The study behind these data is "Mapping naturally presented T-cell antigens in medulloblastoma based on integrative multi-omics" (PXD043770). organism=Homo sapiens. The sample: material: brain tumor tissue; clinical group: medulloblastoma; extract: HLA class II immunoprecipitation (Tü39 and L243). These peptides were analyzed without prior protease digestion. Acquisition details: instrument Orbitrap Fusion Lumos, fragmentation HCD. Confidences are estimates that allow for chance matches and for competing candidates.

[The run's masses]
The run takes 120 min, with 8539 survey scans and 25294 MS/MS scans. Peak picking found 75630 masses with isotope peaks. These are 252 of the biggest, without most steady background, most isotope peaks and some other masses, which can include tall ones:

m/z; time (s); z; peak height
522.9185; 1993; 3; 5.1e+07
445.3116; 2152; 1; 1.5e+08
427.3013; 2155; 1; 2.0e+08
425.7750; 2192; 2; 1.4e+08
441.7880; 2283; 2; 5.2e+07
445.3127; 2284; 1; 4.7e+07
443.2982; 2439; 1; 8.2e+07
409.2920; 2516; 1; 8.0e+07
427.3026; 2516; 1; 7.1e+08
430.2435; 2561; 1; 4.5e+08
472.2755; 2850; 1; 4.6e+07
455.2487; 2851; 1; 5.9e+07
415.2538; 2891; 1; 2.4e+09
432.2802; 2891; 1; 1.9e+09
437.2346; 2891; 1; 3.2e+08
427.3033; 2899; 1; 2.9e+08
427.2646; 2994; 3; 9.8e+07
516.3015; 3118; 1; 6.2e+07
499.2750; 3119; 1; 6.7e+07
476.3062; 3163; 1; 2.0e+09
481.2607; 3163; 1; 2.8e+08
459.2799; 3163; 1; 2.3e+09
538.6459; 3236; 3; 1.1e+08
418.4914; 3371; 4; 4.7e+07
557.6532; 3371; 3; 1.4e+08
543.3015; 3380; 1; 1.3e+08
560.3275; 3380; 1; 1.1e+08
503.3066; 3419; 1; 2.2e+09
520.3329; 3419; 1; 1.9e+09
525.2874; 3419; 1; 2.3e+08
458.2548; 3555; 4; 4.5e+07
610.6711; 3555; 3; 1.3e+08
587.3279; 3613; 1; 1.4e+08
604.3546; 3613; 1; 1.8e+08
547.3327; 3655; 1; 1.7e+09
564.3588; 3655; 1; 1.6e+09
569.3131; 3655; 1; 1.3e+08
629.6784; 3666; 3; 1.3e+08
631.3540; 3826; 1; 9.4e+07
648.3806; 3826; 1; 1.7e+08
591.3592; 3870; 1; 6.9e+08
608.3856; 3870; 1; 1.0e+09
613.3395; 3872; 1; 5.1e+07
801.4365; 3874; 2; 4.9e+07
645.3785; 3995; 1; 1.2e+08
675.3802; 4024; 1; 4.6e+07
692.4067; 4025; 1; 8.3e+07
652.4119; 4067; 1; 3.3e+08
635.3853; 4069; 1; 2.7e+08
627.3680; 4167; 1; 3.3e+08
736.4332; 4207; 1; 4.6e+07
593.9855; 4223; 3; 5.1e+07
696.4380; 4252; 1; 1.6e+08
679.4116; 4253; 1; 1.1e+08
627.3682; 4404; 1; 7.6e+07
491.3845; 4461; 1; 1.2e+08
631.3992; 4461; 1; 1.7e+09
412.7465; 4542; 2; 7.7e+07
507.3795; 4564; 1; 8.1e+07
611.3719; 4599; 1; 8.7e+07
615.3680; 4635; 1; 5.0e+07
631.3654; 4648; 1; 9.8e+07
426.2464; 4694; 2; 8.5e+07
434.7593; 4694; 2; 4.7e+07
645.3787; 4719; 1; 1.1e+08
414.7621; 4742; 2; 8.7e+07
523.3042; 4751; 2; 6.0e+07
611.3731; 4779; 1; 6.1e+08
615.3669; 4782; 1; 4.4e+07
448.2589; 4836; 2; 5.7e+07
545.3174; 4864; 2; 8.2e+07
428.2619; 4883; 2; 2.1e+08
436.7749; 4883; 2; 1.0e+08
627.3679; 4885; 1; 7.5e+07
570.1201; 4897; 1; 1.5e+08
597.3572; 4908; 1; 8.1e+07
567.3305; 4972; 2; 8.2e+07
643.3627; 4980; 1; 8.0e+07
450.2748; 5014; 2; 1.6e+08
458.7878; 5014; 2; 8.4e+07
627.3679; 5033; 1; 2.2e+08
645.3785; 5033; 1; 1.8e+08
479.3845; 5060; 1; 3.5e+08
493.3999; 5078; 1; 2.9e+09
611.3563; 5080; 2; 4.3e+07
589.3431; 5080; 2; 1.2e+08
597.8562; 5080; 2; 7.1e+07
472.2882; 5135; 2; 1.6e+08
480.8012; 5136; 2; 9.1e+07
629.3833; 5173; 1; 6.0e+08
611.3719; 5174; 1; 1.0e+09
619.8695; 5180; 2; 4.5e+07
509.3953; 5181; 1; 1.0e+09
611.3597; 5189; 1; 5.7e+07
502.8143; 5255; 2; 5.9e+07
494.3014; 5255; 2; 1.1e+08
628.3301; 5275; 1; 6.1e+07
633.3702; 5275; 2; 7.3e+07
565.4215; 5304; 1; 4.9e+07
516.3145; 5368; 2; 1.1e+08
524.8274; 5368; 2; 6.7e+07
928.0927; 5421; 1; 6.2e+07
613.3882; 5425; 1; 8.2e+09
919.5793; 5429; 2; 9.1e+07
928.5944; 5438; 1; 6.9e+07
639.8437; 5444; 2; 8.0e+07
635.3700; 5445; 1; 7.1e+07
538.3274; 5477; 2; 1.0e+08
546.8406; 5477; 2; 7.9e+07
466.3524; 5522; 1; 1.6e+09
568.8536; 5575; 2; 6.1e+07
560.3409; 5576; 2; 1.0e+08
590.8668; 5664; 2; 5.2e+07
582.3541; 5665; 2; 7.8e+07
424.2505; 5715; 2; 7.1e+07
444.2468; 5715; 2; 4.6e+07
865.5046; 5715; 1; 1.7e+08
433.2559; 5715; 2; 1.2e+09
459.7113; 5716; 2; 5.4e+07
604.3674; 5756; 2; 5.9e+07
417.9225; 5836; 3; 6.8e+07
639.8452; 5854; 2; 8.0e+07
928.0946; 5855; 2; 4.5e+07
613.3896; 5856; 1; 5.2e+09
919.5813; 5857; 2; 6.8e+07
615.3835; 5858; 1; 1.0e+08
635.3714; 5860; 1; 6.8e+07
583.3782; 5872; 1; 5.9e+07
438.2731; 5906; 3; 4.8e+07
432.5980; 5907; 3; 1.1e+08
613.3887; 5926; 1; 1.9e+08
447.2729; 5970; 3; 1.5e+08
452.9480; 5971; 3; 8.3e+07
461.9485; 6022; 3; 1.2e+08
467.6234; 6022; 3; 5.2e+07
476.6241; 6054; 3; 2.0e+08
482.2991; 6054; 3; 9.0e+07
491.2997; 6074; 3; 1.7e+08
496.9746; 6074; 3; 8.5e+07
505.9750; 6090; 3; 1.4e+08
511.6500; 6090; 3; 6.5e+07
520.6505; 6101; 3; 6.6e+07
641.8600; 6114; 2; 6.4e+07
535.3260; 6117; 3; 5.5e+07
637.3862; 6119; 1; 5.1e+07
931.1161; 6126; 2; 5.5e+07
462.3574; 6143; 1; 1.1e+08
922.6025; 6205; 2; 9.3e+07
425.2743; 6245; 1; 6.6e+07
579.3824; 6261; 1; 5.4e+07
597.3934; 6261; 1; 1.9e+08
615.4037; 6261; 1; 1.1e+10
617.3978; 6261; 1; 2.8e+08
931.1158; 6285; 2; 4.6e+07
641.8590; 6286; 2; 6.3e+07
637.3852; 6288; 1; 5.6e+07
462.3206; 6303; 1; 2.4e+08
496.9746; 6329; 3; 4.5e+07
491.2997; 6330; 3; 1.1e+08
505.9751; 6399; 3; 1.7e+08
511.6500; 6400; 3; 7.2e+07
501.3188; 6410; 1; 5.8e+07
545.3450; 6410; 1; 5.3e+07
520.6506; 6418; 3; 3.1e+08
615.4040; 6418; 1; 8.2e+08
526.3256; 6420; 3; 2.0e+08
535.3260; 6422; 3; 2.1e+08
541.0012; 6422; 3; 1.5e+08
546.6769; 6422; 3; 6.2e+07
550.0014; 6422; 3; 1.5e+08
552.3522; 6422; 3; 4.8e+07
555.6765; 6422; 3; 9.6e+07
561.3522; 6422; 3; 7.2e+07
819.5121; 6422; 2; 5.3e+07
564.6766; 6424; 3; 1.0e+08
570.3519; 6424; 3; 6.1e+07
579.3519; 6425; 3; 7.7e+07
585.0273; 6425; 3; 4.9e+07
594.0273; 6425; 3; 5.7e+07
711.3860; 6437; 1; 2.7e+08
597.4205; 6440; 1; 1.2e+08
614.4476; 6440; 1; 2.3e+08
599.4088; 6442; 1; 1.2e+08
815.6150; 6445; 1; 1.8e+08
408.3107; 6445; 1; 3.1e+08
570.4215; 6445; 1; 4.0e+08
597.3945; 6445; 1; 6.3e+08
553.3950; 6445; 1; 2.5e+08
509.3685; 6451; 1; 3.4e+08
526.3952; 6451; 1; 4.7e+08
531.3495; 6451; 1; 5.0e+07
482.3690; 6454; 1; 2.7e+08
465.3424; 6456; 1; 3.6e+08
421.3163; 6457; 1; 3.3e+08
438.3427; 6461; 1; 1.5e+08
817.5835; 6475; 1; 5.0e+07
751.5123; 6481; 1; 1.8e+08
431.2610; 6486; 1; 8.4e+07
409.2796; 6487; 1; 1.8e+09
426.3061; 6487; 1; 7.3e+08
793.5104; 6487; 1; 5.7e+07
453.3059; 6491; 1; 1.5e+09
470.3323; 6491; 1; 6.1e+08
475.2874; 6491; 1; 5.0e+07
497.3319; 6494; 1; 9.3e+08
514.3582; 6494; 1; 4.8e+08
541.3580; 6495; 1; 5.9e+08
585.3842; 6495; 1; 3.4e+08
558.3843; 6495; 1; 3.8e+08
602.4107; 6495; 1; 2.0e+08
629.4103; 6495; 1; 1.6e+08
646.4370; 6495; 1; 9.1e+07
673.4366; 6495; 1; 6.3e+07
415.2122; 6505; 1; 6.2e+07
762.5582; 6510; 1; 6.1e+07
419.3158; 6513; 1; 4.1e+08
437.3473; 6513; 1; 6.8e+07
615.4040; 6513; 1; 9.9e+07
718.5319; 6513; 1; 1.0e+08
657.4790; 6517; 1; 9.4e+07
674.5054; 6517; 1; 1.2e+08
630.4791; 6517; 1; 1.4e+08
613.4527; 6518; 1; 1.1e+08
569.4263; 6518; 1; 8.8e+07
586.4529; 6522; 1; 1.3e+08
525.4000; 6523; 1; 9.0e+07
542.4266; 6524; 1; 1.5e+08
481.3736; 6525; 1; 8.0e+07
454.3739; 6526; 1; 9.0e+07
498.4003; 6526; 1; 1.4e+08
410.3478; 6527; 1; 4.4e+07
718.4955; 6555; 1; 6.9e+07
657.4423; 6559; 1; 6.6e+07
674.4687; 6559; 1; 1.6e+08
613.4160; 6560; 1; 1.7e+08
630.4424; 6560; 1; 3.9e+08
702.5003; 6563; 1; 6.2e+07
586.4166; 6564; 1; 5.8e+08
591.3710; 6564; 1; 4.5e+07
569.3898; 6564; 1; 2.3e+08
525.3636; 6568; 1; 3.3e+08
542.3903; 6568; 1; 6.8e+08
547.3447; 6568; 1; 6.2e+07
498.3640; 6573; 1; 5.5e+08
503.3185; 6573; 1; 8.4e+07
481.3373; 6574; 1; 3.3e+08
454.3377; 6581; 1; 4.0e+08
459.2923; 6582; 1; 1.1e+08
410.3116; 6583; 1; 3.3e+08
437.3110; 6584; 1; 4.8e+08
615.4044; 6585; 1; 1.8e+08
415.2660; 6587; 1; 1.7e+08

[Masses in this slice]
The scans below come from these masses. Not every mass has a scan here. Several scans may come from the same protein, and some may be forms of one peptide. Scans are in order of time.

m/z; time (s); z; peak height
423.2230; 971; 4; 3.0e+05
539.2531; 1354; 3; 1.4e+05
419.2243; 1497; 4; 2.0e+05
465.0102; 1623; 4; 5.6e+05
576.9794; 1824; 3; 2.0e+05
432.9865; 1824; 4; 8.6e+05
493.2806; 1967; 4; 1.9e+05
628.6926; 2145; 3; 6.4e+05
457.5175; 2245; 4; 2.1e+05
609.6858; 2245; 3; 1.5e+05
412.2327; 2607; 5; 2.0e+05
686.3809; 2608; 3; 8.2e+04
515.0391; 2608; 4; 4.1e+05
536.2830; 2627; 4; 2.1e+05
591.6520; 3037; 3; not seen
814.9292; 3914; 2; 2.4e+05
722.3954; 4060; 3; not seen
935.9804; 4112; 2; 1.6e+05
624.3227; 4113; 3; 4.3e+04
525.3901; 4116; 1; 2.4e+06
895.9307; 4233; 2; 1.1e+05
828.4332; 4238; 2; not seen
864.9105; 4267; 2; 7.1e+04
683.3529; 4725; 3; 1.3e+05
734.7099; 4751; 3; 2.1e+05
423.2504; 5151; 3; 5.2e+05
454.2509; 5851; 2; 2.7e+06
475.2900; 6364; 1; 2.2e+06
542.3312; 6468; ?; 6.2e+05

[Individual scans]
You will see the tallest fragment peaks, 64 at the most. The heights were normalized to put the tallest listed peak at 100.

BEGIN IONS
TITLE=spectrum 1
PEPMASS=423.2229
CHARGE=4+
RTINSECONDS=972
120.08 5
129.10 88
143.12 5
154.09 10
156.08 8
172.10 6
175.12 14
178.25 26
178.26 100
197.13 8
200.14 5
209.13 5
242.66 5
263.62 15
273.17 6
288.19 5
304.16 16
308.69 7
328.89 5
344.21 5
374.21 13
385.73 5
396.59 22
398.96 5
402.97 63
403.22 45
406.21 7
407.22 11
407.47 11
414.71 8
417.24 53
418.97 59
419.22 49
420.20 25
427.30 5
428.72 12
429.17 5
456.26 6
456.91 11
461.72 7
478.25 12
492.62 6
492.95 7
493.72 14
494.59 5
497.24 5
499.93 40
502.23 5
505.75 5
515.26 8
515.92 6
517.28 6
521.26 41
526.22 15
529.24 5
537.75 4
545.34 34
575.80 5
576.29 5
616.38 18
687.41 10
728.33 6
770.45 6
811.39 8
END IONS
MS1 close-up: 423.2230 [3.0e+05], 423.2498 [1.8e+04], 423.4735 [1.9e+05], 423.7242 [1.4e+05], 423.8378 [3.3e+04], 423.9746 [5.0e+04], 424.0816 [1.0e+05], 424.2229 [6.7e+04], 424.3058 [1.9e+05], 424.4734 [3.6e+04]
Likeliest peptide: KENREAQM(+15.99)AAKLER
Confidence: 99%
From: Stathmin (STMN1, P16949)
Peak labels: 175.12 = y_1, 209.13 = y_3++, 273.17 = y_4++, 304.16 = y_2, 308.69 = y_5++, 344.21 = y_6++, 407.22 = prec-CH4SO++++, 407.47 = prec-CH4SO++++ iso1, 417.24 = y_3, 418.97 = prec-NH3++++, 419.22 = prec-NH3++++ iso1, 420.20 = b_7-NH3++, 428.72 = b_7++, 478.25 = y_12+++, 493.72 = b_8-NH3++, 502.23 = b_8++, 517.28 = y_9++, 521.26 = y_13+++, 529.24 = b_9-NH3++, 537.75 = b_9++, 545.34 = y_4, 616.38 = y_5, 687.41 = y_6, 770.45 = y_7-CH4SO

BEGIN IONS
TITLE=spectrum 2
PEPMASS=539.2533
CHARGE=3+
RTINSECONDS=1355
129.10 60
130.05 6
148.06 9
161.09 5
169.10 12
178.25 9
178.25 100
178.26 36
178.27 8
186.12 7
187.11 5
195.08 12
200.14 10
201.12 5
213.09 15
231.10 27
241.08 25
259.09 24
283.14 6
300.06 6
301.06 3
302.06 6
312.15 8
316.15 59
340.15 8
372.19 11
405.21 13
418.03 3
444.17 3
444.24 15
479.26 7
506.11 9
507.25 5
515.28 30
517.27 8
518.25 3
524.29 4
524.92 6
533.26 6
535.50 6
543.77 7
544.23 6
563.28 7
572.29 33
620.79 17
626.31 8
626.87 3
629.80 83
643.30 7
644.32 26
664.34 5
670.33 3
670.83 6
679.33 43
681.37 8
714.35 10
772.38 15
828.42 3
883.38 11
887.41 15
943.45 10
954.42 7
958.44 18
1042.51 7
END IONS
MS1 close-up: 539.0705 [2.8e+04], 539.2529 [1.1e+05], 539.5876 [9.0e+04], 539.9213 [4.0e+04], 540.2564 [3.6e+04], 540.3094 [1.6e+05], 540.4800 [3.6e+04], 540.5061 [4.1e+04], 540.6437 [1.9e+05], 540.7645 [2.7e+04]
Likeliest peptide: EEVDGKADGAEAKPAE
Confidence: 99%
From: Myosin-9 (MYH9, P35579)
Peak labels: 130.05 = y_1-H2O, 148.06 = y_1, 169.10 = int. PA, 186.12 = int. GK, 200.14 = int. KA, 231.10 = a_2, 241.08 = b_2-H2O, 259.09 = b_2, 316.15 = y_3, 340.15 = b_3-H2O, 372.19 = int. DGKA, 444.24 = y_4, 515.28 = y_5, 543.77 = y_11++, 563.28 = y_12-H2O++, 572.29 = y_12++, 620.79 = y_13-H2O++, 626.31 = y_6-H2O, 629.80 = y_13++, 644.32 = y_6, 670.33 = y_14-H2O++, 679.33 = y_14++, 772.38 = y_8, 883.38 = b_9-H2O, 887.41 = y_9, 954.42 = b_10-H2O, 958.44 = y_10

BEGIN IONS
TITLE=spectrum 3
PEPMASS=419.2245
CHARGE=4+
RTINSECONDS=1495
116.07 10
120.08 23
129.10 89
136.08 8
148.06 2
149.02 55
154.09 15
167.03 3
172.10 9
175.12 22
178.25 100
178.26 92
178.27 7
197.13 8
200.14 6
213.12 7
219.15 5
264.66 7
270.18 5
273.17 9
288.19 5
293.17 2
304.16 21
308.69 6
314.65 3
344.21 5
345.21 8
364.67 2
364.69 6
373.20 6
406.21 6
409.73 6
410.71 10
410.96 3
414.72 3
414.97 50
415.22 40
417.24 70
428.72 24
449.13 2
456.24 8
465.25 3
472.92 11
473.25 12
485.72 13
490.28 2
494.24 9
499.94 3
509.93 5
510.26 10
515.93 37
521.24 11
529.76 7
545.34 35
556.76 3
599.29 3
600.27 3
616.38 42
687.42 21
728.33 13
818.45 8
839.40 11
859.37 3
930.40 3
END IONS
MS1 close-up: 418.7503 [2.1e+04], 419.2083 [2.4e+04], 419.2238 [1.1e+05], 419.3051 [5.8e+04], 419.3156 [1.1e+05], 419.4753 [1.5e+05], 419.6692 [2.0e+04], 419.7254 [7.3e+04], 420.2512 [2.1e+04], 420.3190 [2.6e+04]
Relative to scan 1, the neutral mass is about 15.99 Da lighter. Shared peaks include that scan's y_2, y_3, y_4, y_4++, y_5, y_5++, y_6 and y_6++. Shifted by that mass, divided by the ion's charge: that scan's b_8++ to 494.24, b_9++ to 529.76, y_12+++ to 472.92, y_13+++ to 515.93.
Likeliest peptide: KENREAQMAAKLER
Confidence: 99%
From: Stathmin (STMN1, P16949)
Peak labels: 175.12 = y_1, 200.14 = int. AK, 264.66 = y_4-NH3++, 273.17 = y_4++, 304.16 = y_2, 308.69 = y_5++, 344.21 = y_6++, 364.69 = b_6++, 409.73 = y_7++, 414.72 = prec-H2O++++, 414.97 = prec-NH3++++, 415.22 = prec-NH3++++ iso1, 417.24 = y_3, 428.72 = b_7++, 465.25 = y_8-NH3++, 472.92 = y_12+++, 473.25 = y_12+++ iso1, 485.72 = b_8-NH3++, 494.24 = b_8++, 515.93 = y_13+++, 521.24 = b_9-NH3++, 529.76 = b_9++, 545.34 = y_4, 556.76 = b_10-NH3++, 616.38 = y_5, 687.42 = y_6, 818.45 = y_7, 839.40 = b_7-NH3

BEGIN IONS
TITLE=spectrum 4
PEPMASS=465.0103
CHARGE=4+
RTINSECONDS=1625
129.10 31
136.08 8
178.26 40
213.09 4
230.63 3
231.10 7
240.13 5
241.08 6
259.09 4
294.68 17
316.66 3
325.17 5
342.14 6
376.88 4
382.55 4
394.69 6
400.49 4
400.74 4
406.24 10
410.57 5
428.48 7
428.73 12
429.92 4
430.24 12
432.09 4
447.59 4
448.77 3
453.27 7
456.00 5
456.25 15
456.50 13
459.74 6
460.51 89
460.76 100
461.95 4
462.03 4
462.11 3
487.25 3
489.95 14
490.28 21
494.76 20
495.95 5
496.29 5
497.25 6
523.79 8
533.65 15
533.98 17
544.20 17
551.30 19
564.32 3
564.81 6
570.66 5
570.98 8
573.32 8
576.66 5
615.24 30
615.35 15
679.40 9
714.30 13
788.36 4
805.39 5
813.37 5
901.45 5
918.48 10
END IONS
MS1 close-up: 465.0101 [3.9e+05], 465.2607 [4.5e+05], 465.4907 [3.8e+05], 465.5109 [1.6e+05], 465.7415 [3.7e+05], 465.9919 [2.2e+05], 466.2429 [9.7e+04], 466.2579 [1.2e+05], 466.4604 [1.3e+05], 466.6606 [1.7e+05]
Likeliest peptide: EEIQKKLEAAEERRK
Confidence: 99%
From: Stathmin (STMN1, P16949) (or a close relative)
Peak labels: 129.10 = y_1-H2O, 231.10 = a_2, 241.08 = b_2-H2O, 259.09 = b_2, 294.68 = y_4++, 400.49 = y_13++++, 400.74 = y_13++++ iso1, 410.57 = y_10+++, 430.24 = y_7++, 453.27 = y_11+++, 460.51 = prec-H2O++++, 460.76 = prec-NH3++++, 494.76 = y_8++, 495.95 = y_12+++, 496.29 = y_12+++ iso1, 533.65 = y_13+++, 533.98 = y_13+++ iso1, 551.30 = y_9++, 570.98 = b_14+++, 576.66 = y_14+++, 615.35 = y_10++, 679.40 = y_11++
Probable co-eluting peptide: KRDNYQIKVVASDHGE, charge 4, m/z 465.49; its peaks: 342.14 = y_3, 544.20 = y_5, 615.24 = y_6, 714.30 = y_7, 805.39 = b_6, 813.37 = y_8, 918.48 = b_7

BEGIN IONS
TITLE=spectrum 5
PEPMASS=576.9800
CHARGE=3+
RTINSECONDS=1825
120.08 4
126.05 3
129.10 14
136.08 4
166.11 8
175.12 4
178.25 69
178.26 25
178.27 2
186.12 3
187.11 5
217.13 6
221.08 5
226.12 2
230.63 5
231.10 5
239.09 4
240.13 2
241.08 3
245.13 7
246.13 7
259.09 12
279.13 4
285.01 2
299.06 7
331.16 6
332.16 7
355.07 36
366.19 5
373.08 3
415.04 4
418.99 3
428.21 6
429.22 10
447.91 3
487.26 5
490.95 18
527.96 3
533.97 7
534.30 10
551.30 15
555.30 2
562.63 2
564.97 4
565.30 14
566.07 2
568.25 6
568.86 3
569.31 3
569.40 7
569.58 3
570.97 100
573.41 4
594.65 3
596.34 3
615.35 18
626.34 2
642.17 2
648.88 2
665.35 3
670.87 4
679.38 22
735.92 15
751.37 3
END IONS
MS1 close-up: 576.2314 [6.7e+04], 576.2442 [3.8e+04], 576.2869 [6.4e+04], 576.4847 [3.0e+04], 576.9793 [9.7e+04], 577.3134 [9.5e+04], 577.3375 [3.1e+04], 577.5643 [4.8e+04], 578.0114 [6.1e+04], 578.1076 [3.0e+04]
Against scan 4, this peptide measures about 128.09 Da lighter. The peaks in common include scan 4's b_2. Moved by the same mass, divided by the ion's charge: that scan's y_4++ to 230.63 (y_3++ here), y_7++ to 366.19 (y_6++ here), y_9++ to 487.26 (y_8++ here), y_10++ to 551.30 (y_9++ here), y_11++ to 615.35 (y_10++ here).
Likeliest peptide: EEIQKKLEAAEERR
Confidence: 99%
From: Stathmin (STMN1, P16949) (or a close relative)
Peak labels: 166.11 = y_2++, 175.12 = y_1, 230.63 = y_3++, 231.10 = a_2, 241.08 = b_2-H2O, 259.09 = b_2, 366.19 = y_6++, 487.26 = y_8++, 490.95 = y_12+++, 533.97 = y_13+++, 534.30 = y_13+++ iso1, 551.30 = y_9++, 570.97 = prec-H2O+++, 615.35 = y_10++, 670.87 = y_11-NH3++, 679.38 = y_11++, 735.92 = y_12++

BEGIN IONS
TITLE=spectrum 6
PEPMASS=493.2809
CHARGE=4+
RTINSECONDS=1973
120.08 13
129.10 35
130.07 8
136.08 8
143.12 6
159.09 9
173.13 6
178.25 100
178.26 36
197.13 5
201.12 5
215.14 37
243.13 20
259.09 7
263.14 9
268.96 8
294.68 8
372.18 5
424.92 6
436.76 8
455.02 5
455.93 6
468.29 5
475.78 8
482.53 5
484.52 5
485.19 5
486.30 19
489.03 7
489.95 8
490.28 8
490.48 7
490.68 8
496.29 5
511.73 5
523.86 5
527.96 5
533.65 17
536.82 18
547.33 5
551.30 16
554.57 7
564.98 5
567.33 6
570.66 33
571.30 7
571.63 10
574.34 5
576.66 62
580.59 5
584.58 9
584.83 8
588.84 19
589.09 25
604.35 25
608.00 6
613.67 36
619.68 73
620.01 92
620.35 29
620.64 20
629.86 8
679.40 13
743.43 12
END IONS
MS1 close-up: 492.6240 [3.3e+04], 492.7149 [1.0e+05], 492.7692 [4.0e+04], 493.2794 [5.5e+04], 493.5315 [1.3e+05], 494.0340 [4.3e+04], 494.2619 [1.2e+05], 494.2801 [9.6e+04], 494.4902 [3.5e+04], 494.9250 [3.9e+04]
Compared with scan 4, the neutral mass is about 113.08 Da heavier. The peaks in common include scan 4's y_4++, y_9++, y_11++, y_13+++ and y_14+++. Shifted by that mass: that scan's b_2 to 372.18 (b_3 here).
Likeliest peptide: LEEIQKKLEAAEERRK
Confidence: 90%
From: Stathmin (STMN1, P16949) (or a close relative)
Peak labels: 129.10 = y_1-H2O, 215.14 = a_2, 243.13 = b_2, 294.68 = y_4++, 372.18 = b_3, 489.03 = prec-NH3++++, 533.65 = y_13+++, 551.30 = y_9++, 571.30 = int. EERR, 576.66 = y_14+++, 619.68 = y_15+++, 620.01 = y_15+++ iso1, 679.40 = y_11++, 743.43 = y_12++

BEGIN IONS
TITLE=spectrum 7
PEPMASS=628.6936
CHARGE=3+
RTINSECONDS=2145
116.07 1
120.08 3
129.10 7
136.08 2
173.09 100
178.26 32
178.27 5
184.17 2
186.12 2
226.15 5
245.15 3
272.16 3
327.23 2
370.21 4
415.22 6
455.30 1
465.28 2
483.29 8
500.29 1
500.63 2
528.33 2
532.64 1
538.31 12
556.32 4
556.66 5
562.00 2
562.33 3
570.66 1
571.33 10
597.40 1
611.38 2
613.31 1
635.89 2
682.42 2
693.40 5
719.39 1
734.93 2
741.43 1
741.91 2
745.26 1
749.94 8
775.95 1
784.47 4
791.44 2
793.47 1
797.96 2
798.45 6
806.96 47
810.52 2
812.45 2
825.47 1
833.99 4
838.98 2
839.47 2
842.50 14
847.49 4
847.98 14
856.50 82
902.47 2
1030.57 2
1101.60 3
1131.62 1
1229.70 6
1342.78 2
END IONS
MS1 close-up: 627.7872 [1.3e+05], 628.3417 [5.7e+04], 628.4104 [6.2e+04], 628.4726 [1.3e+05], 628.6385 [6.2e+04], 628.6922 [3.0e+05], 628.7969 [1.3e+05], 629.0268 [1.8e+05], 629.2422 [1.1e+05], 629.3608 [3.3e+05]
Likeliest peptide: SGPKIKAKKQGFDLNVPG
Confidence: 99%
From: Neuroblast differentiation-associated protein AHNAK (AHNAK, Q09666)
Peak labels: 120.08 = immonium F, 173.09 = y_2, 226.15 = int. PK, 272.16 = y_3, 370.21 = b_4, 455.30 = a_5, 465.28 = b_5-H2O, 483.29 = b_5, 611.38 = b_6, 635.89 = b_12++, 682.42 = b_7, 693.40 = b_13++, 749.94 = b_14++, 797.96 = b_15-H2O++, 798.45 = b_15-NH3++, 806.96 = b_15++, 810.52 = b_8, 847.49 = b_16-H2O++, 847.98 = b_16-NH3++, 856.50 = b_16++

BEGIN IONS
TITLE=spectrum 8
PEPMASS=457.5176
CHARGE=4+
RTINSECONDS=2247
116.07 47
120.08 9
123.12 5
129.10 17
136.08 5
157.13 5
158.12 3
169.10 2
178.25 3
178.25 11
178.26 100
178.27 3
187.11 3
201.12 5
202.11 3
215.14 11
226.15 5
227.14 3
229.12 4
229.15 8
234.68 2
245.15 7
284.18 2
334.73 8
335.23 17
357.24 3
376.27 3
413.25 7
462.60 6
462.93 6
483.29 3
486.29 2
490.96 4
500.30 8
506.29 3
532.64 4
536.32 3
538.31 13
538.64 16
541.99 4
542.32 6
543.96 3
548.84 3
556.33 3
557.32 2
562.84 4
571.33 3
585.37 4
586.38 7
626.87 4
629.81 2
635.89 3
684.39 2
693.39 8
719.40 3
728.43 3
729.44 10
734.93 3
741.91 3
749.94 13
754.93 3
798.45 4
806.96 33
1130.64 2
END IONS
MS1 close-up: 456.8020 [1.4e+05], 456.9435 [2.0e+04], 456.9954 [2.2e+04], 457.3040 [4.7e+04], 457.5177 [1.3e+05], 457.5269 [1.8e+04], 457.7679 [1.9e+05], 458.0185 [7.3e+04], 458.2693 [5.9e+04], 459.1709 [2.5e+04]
Against scan 7, the neutral mass is about 57.02 Da lighter. The peaks in common include that scan's b_5, b_12++, b_13++, b_14++ and b_15++. Moved by the same mass: that scan's y_2 to 116.07 (y_1 here), y_3 to 215.14 (y_2 here).
Likeliest peptide: SGPKIKAKKQGFDLNVP
Confidence: 90%
From: Neuroblast differentiation-associated protein AHNAK (AHNAK, Q09666)
Peak labels: 116.07 = y_1, 120.08 = immonium F, 215.14 = y_2, 462.60 = b_13+++, 462.93 = b_13+++ iso1, 483.29 = b_5, 500.30 = b_14+++, 538.31 = b_15+++, 538.64 = b_15+++ iso1, 571.33 = b_16+++, 635.89 = b_12++, 684.39 = b_13-H2O++, 693.39 = b_13++, 749.94 = b_14++, 798.45 = b_15-NH3++, 806.96 = b_15++

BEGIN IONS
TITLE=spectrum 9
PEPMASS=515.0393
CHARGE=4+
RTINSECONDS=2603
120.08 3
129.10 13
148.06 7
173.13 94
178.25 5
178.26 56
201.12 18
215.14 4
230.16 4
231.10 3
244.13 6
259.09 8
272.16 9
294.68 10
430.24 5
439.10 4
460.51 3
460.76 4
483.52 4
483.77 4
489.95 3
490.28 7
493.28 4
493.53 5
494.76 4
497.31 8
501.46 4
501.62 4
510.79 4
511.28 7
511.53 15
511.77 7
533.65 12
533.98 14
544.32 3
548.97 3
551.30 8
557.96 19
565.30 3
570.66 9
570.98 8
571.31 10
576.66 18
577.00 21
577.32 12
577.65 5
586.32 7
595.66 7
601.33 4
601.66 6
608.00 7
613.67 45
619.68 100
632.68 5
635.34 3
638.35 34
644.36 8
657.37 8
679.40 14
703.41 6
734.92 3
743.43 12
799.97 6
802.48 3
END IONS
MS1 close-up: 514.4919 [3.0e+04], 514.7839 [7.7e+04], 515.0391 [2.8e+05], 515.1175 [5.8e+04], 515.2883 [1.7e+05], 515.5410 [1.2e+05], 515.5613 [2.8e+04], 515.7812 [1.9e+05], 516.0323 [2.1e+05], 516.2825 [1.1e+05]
Against scan 6, the neutral mass is about 87.03 Da heavier. Recurring here: that scan's y_4++, y_9++, y_11++, y_12++, y_13+++, y_14+++ and y_15+++.
Likeliest peptide: SLEEIQKKLEAAEERRK
Confidence: 99%
From: Stathmin (STMN1, P16949) (or a close relative)
Peak labels: 129.10 = y_1-H2O, 173.13 = a_2, 201.12 = b_2, 230.16 = y_3++, 231.10 = int. EE-CO, 259.09 = int. EE, 294.68 = y_4++, 430.24 = y_7++, 493.28 = y_16++++, 493.53 = y_16++++ iso1, 494.76 = y_8++, 510.79 = prec-NH3++++, 533.65 = y_13+++, 533.98 = y_13+++ iso1, 551.30 = y_9++, 576.66 = y_14+++, 577.00 = y_14+++ iso1, 619.68 = y_15+++, 657.37 = y_16+++, 679.40 = y_11++, 734.92 = y_12-NH3++, 743.43 = y_12++, 799.97 = y_13++

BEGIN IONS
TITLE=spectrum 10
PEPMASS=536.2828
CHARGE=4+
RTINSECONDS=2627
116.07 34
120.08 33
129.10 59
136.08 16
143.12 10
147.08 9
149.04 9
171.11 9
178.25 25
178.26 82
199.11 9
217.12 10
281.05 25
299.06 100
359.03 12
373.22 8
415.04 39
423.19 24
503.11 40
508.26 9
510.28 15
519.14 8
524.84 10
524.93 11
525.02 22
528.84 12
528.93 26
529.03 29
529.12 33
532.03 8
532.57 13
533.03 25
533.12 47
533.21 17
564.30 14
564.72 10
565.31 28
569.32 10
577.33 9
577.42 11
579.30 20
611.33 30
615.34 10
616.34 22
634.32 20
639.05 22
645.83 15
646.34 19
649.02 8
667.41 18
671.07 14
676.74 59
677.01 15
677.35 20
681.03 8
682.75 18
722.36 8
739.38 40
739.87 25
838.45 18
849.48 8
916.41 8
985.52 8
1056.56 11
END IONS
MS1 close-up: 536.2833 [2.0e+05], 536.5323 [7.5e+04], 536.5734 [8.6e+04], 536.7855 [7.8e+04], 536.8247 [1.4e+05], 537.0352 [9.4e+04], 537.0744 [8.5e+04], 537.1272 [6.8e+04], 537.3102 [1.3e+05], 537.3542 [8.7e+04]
Likeliest peptide: IKADHVSTYAAFVQTHRPT
Confidence: 99%
From: HLA class II histocompatibility antigen, DP alpha 1 chain (HLA-DPA1, P20036)
Peak labels: 120.08 = immonium F, 136.08 = immonium Y, 199.11 = y_2-H2O, 217.12 = y_2, 373.22 = y_3, 423.19 = int. STYA, 508.26 = b_9++, 510.28 = y_4, 564.30 = y_10++, 565.31 = b_5, 579.30 = b_11++, 611.33 = y_5, 634.32 = y_17+++, 645.83 = y_11++, 646.34 = y_11++ iso1, 677.01 = y_18+++, 677.35 = y_18+++ iso1, 722.36 = y_6-NH3, 739.38 = y_6, 739.87 = y_13++, 838.45 = y_7, 985.52 = y_8, 1056.56 = y_9

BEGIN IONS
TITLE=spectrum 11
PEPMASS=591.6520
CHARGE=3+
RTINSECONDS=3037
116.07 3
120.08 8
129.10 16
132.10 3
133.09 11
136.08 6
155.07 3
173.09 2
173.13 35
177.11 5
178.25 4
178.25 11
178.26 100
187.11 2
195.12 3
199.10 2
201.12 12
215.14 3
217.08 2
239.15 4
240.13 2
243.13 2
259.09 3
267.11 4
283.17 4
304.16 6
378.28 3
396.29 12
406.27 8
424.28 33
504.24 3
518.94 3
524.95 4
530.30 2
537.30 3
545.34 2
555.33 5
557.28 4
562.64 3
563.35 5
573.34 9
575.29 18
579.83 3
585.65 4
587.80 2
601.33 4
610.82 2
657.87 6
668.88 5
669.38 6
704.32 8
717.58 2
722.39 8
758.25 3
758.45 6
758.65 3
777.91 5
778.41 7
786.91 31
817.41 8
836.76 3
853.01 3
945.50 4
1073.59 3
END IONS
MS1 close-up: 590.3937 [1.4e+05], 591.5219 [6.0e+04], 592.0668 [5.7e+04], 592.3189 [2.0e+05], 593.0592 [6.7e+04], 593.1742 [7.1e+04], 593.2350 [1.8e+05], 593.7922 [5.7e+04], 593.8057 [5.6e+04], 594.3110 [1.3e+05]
Relative to scan 9, this peptide measures about 284.19 Da lighter. The peaks in common include that scan's b_2. Moved by the same mass, divided by the ion's charge: that scan's y_11++ to 537.30 (y_9++ here), y_12++ to 601.33 (y_10++ here), y_13++ to 657.87 (y_11++ here), y_15+++ to 524.95 (y_13+++ here), y_16+++ to 562.64 (y_14+++ here).
Likeliest peptide: SLEEIQKKLEAAEER
Confidence: 99%
From: Stathmin (STMN1, P16949) (or a close relative)
Peak labels: 173.13 = a_2, 201.12 = b_2, 304.16 = y_2, 504.24 = y_4, 524.95 = y_13+++, 537.30 = y_9++, 562.64 = y_14+++, 585.65 = prec-H2O+++, 601.33 = y_10++, 657.87 = y_11++, 704.32 = y_6, 722.39 = y_12++, 777.91 = y_13-H2O++, 778.41 = y_13-H2O++ iso1, 786.91 = y_13++, 817.41 = y_7, 945.50 = y_8, 1073.59 = y_9

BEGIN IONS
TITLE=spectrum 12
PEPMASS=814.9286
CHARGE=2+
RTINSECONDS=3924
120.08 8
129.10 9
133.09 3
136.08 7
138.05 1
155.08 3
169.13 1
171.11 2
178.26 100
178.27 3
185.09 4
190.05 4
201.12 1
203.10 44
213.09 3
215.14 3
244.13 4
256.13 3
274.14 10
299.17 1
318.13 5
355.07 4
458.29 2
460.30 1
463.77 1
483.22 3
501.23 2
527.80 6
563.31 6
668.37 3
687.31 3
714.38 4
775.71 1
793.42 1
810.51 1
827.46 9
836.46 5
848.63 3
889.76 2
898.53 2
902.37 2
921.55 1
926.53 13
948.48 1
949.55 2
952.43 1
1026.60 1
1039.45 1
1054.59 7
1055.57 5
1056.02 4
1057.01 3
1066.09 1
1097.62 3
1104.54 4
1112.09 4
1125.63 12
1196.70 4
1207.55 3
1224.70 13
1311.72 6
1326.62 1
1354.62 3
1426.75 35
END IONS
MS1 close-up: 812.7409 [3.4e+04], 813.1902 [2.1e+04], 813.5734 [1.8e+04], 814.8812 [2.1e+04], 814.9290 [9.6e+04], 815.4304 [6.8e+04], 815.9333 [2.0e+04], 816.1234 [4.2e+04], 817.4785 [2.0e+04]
Likeliest peptide: VERLSELVQAVSDPS
Confidence: 99%
From: Tripeptidyl-peptidase 1 (TPP1, O14773)
Peak labels: 171.11 = int. AV, 185.09 = y_2-H2O, 201.12 = a_2, 203.10 = y_2, 213.09 = int. DP, 299.17 = int. VQA, 318.13 = y_3, 463.77 = b_8++, 527.80 = b_9++, 563.31 = b_10++, 714.38 = b_6, 827.46 = b_7, 898.53 = a_8, 926.53 = b_8, 1026.60 = a_9, 1054.59 = b_9, 1097.62 = a_10, 1125.63 = b_10, 1196.70 = a_11, 1224.70 = b_11, 1311.72 = b_12, 1426.75 = b_13

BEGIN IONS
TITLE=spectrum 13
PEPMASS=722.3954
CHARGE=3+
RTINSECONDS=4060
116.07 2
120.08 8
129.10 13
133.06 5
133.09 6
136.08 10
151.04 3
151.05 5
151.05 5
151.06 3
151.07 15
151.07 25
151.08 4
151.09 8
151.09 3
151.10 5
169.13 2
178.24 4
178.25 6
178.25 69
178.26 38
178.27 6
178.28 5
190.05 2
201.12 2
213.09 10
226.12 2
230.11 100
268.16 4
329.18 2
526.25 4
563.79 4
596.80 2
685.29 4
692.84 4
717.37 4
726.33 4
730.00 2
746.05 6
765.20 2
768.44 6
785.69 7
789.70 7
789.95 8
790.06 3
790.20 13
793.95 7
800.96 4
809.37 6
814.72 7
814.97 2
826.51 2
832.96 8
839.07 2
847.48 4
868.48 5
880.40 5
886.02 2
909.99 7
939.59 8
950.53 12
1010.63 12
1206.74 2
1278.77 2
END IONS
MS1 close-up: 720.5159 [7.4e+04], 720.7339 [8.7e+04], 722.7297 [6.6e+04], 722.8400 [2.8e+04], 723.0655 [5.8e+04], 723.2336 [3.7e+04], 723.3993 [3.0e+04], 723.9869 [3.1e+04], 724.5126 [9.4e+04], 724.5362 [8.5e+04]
Likeliest peptide: (+42.01)-ATLKEKLIAPVAEEEATVPN
Confidence: 98%
From: L-lactate dehydrogenase B chain (LDHB, P07195)
Peak labels: 133.06 = y_1, 213.09 = y_2-NH3, 230.11 = y_2, 268.16 = int. APV, 329.18 = y_3, 526.25 = int. PVAEE, 768.44 = b_14++, 826.51 = b_7, 832.96 = b_15++, 868.48 = b_16++, 909.99 = b_17-H2O++, 939.59 = b_8, 1010.63 = b_9, 1206.74 = b_11

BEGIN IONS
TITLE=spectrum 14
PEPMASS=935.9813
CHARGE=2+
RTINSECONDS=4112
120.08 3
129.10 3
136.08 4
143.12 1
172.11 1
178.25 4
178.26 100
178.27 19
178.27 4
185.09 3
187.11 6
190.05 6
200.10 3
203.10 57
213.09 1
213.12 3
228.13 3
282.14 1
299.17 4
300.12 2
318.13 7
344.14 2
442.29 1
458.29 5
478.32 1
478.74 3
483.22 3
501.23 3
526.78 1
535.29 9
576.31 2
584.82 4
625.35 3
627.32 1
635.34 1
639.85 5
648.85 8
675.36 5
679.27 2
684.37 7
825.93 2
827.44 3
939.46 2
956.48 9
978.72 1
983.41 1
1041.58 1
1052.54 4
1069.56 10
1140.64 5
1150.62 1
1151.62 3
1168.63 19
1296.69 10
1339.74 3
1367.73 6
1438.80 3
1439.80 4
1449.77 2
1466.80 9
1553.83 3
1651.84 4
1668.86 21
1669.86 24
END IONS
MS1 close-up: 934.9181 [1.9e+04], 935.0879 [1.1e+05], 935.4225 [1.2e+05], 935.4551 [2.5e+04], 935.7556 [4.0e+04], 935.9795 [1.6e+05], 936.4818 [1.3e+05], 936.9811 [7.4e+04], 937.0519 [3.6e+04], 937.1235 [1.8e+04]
Against scan 12, the neutral mass is about 242.11 Da heavier. Shared peaks include scan 12's y_2 and y_3. Moved by the same mass, divided by the ion's charge: scan 12's b_6 to 956.48 (b_8 here), b_7 to 1069.56 (b_9 here), b_8 to 1168.63 (b_10 here), b_8++ to 584.82 (b_10++ here), b_9 to 1296.69 (b_11 here).
Likeliest peptide: QNVERLSELVQAVSDPS
Confidence: 99%
From: Tripeptidyl-peptidase 1 (TPP1, O14773)
Peak labels: 172.11 = int. QA-CO, 185.09 = y_2-H2O, 187.11 = int. VS, 200.10 = int. QA, 203.10 = y_2, 213.09 = int. DP, 228.13 = int. VQ, 299.17 = int. VQA, 300.12 = y_3-H2O, 318.13 = y_3, 478.74 = b_8++, 526.78 = b_9-NH3++, 535.29 = b_9++, 576.31 = b_10-NH3++, 584.82 = b_10++, 627.32 = b_5, 639.85 = b_11-H2O++, 648.85 = b_11++, 675.36 = b_12-H2O++, 684.37 = b_12++, 825.93 = b_15-H2O++, 827.44 = b_7, 939.46 = b_8-NH3, 956.48 = b_8, 1052.54 = b_9-NH3, 1069.56 = b_9, 1140.64 = a_10, 1150.62 = b_10-H2O, 1151.62 = b_10-NH3, 1168.63 = b_10, 1296.69 = b_11, 1339.74 = a_12, 1367.73 = b_12, 1438.80 = a_13, 1439.80 = a_13 iso1, 1449.77 = b_13-NH3, 1466.80 = b_13, 1553.83 = b_14, 1651.84 = b_15-NH3, 1668.86 = b_15, 1669.86 = b_15 iso1

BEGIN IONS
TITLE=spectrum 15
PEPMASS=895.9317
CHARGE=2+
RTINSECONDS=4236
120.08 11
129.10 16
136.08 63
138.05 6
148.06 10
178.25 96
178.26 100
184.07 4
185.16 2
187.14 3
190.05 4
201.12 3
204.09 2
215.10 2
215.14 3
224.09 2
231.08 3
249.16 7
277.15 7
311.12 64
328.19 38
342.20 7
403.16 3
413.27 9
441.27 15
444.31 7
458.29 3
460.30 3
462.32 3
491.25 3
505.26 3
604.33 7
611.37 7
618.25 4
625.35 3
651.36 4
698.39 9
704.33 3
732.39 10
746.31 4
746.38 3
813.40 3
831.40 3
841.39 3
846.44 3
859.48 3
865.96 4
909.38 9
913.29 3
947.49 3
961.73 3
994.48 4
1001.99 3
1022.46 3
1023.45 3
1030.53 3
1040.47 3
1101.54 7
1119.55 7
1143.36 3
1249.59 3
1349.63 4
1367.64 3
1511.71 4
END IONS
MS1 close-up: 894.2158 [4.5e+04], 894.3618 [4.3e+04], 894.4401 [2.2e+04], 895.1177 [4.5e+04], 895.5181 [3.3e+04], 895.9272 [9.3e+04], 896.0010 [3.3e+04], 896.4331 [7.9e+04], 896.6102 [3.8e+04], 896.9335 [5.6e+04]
Likeliest peptide: VDLIYQNTTAM(+15.99)TIYE
Confidence: 99%
From: Receptor-type tyrosine-protein phosphatase eta (PTPRJ, Q12913)
Peak labels: 136.08 = immonium Y, 148.06 = y_1, 215.10 = b_2, 311.12 = y_2, 328.19 = b_3, 342.20 = int. DLI, 413.27 = a_4, 441.27 = b_4, 505.26 = int. DLIY, 604.33 = b_5, 732.39 = b_6, 846.44 = b_7, 947.49 = b_8, 1030.53 = b_9-H2O, 1349.63 = b_12-H2O, 1367.64 = b_12

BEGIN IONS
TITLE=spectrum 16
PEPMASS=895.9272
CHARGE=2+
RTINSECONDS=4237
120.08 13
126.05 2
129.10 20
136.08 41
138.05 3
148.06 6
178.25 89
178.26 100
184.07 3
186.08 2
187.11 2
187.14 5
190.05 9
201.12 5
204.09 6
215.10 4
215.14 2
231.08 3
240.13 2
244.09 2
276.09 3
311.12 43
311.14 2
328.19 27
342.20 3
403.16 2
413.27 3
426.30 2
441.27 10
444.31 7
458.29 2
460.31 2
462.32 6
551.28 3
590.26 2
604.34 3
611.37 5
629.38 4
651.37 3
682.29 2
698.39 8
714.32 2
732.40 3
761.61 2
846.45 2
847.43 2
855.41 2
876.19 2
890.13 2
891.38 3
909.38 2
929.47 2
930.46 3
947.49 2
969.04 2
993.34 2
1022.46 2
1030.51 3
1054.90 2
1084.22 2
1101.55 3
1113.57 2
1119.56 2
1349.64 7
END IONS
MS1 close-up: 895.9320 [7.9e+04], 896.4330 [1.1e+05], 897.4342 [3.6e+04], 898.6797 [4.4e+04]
Same precursor as scan 15 and at about the same time. The peaks in common include that scan's b_2, b_3, b_4, b_5, b_6, b_8, y_1 and y_2.
Likeliest peptide: VDLIYQNTTAM(+15.99)TIYE
Confidence: 99%
From: Receptor-type tyrosine-protein phosphatase eta (PTPRJ, Q12913)
Peak labels: 136.08 = immonium Y, 148.06 = y_1, 187.11 = a_2, 215.10 = b_2, 311.12 = y_2, 328.19 = b_3, 342.20 = int. DLI, 413.27 = a_4, 441.27 = b_4, 604.34 = b_5, 732.40 = b_6, 929.47 = b_8-H2O, 930.46 = b_8-NH3, 947.49 = b_8, 1030.51 = b_9-H2O, 1101.55 = b_10-H2O, 1119.56 = b_10, 1349.64 = b_12-H2O

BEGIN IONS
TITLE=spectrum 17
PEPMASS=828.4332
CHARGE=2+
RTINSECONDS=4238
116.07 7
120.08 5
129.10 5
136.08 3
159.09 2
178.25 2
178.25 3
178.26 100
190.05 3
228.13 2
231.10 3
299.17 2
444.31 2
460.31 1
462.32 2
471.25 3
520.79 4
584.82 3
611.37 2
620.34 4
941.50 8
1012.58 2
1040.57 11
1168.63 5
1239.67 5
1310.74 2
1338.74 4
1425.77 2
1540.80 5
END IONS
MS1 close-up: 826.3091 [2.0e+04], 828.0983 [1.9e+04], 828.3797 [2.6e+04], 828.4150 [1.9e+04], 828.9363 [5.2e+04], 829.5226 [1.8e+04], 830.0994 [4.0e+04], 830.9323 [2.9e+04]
Likeliest peptide: NVERLSELVQAVSDP
Confidence: 99%
From: Tripeptidyl-peptidase 1 (TPP1, O14773)
Peak labels: 116.07 = y_1, 231.10 = y_2, 299.17 = int. VQA, 471.25 = b_8++, 520.79 = b_9++, 584.82 = b_10++, 620.34 = b_11++, 941.50 = b_8, 1012.58 = a_9, 1040.57 = b_9, 1168.63 = b_10, 1239.67 = b_11, 1310.74 = a_12, 1338.74 = b_12, 1425.77 = b_13, 1540.80 = b_14

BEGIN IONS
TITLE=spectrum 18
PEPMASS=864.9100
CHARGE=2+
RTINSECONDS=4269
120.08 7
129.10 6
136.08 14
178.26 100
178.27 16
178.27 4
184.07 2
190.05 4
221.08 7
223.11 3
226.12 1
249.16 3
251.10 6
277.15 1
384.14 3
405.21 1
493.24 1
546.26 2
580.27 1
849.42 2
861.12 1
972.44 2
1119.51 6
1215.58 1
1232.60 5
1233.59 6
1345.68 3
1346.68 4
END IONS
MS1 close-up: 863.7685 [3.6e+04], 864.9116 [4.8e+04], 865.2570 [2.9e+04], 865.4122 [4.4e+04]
Likeliest peptide: SNKYSTFSGFIIYSD
Confidence: 99%
From: C1q-related factor (C1QL1, O75973)
Peak labels: 120.08 = immonium F, 136.08 = immonium Y, 184.07 = b_2-H2O, 221.08 = y_2, 384.14 = y_3, 405.21 = int. SGFI, 493.24 = b_4, 580.27 = b_5, 972.44 = b_9, 1119.51 = b_10, 1232.60 = b_11, 1233.59 = b_11 iso1, 1345.68 = b_12, 1346.68 = b_12 iso1

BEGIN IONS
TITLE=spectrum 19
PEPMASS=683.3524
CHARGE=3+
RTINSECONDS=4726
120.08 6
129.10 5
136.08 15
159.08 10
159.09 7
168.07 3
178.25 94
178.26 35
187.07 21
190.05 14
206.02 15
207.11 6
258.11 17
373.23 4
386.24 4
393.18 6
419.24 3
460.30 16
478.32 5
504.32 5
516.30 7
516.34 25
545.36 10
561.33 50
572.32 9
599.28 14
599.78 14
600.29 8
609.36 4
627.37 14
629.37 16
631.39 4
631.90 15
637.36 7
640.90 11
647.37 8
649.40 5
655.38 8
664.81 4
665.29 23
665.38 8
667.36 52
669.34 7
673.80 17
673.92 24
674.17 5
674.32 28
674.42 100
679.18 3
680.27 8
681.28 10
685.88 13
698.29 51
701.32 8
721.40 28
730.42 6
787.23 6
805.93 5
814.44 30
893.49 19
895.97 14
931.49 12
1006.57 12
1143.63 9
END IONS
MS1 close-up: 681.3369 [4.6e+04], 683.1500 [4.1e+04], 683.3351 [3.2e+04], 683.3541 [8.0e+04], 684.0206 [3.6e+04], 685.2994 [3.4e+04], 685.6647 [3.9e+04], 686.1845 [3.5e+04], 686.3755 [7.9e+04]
Likeliest peptide: GEAYWAGGLHLYTPLPFR
Confidence: 99%
From: Sorting and assembly machinery component 50 homolog (SAMM50, Q9Y512)
Peak labels: 120.08 = immonium F, 136.08 = immonium Y, 159.08 = a_2, 159.09 = immonium W, 187.07 = b_2, 258.11 = b_3, 419.24 = y_3, 572.32 = y_9++, 629.37 = y_5, 685.88 = y_12++, 721.40 = y_13++, 730.42 = y_6, 805.93 = y_14-NH3++, 814.44 = y_14++, 893.49 = y_7, 895.97 = y_15++, 931.49 = y_16++, 1006.57 = y_8, 1143.63 = y_9

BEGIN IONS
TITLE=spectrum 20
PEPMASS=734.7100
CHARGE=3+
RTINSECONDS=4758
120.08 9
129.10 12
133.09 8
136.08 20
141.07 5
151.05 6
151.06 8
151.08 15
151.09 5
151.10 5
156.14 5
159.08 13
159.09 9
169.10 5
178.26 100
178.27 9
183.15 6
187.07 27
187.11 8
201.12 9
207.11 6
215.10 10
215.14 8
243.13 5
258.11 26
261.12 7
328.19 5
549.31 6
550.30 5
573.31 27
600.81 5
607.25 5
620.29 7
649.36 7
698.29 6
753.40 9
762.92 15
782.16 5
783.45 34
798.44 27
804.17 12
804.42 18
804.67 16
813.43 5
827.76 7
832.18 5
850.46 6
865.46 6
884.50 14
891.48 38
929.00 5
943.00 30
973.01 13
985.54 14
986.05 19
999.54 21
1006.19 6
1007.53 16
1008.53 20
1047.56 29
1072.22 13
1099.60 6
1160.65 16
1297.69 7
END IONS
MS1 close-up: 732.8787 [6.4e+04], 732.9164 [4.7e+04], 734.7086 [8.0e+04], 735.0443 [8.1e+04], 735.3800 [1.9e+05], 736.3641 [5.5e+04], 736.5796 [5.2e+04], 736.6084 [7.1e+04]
Relative to scan 19, the neutral mass is about 154.07 Da heavier. The peaks in common include scan 19's b_2 and b_3. Shifted by that mass: scan 19's y_3 to 573.31 (y_5 here), y_5 to 783.45 (y_7 here), y_6 to 884.50 (y_8 here), y_7 to 1047.56 (y_9 here), y_8 to 1160.65 (y_10 here).
Likeliest peptide: GEAYWAGGLHLYTPLPFRPG
Confidence: 99%
From: Sorting and assembly machinery component 50 homolog (SAMM50, Q9Y512)
Peak labels: 120.08 = immonium F, 136.08 = immonium Y, 159.08 = a_2, 159.09 = immonium W, 187.07 = b_2, 258.11 = b_3, 573.31 = y_5, 607.25 = b_5, 649.36 = y_11++, 762.92 = y_14++, 783.45 = y_7, 798.44 = y_15++, 884.50 = y_8, 891.48 = y_16++, 973.01 = y_17++, 1008.53 = y_18++, 1047.56 = y_9, 1160.65 = y_10, 1297.69 = y_11

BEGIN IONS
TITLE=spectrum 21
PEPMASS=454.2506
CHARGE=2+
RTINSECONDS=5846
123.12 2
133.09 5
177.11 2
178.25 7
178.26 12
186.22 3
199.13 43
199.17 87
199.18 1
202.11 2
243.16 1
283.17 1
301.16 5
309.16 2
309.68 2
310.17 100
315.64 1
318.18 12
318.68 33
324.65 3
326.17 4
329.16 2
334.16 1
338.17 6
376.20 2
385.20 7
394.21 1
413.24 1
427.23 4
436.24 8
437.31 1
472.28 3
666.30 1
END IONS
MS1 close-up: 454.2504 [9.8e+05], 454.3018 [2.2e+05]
Likeliest peptide: not identified

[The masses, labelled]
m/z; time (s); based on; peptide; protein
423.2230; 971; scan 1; KENREAQM(+15.99)AAKLER; STMN1
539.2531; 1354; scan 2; EEVDGKADGAEAKPAE; MYH9
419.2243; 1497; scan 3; KENREAQMAAKLER; STMN1
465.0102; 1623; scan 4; EEIQKKLEAAEERRK; STMN1 (or a close relative)
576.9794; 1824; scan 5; EEIQKKLEAAEERR; STMN1 (or a close relative)
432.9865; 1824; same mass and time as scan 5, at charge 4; EEIQKKLEAAEERR; STMN1 (or a close relative)
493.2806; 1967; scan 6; LEEIQKKLEAAEERRK; STMN1 (or a close relative)
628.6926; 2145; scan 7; SGPKIKAKKQGFDLNVPG; AHNAK
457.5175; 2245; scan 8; SGPKIKAKKQGFDLNVP; AHNAK
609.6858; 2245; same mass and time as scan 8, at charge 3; SGPKIKAKKQGFDLNVP; AHNAK
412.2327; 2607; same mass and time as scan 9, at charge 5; SLEEIQKKLEAAEERRK; STMN1 (or a close relative)
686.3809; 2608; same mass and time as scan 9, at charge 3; SLEEIQKKLEAAEERRK; STMN1 (or a close relative)
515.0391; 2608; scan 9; SLEEIQKKLEAAEERRK; STMN1 (or a close relative)
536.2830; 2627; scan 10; IKADHVSTYAAFVQTHRPT; HLA-DPA1
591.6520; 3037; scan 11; SLEEIQKKLEAAEER; STMN1 (or a close relative)
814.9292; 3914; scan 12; VERLSELVQAVSDPS; TPP1
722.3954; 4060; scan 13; (+42.01)-ATLKEKLIAPVAEEEATVPN; LDHB
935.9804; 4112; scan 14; QNVERLSELVQAVSDPS; TPP1
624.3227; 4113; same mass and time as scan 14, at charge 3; QNVERLSELVQAVSDPS; TPP1
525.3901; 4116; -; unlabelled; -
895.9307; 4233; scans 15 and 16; VDLIYQNTTAM(+15.99)TIYE; PTPRJ
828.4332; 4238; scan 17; NVERLSELVQAVSDP; TPP1
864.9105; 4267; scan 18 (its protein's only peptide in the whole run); SNKYSTFSGFIIYSD; C1QL1 (rests on one peptide)
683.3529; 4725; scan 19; GEAYWAGGLHLYTPLPFR; SAMM50
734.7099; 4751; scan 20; GEAYWAGGLHLYTPLPFRPG; SAMM50
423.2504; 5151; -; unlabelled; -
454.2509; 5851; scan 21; unlabelled; -
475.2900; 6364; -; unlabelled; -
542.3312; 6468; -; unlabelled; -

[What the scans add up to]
- Scans 1, 3, 4, 5, 6, 9 and 11: 6 peptides of Stathmin (STMN1, P16949). These scans cover residues 46-62 and 109-122 of its 149 residues. 5 of the peptides could also come from a close relative.
- Scans 7 and 8: 2 peptides of Neuroblast differentiation-associated protein AHNAK (AHNAK, Q09666). These scans cover residues 5031-5048 of its 5890 residues.
- Scans 12, 14 and 17: 3 peptides of Tripeptidyl-peptidase 1 (TPP1, O14773). These scans cover residues 56-72 of its 563 residues.
- Scans 19 and 20: 2 peptides of Sorting and assembly machinery component 50 homolog (SAMM50, Q9Y512). These scans cover residues 364-383 of its 469 residues.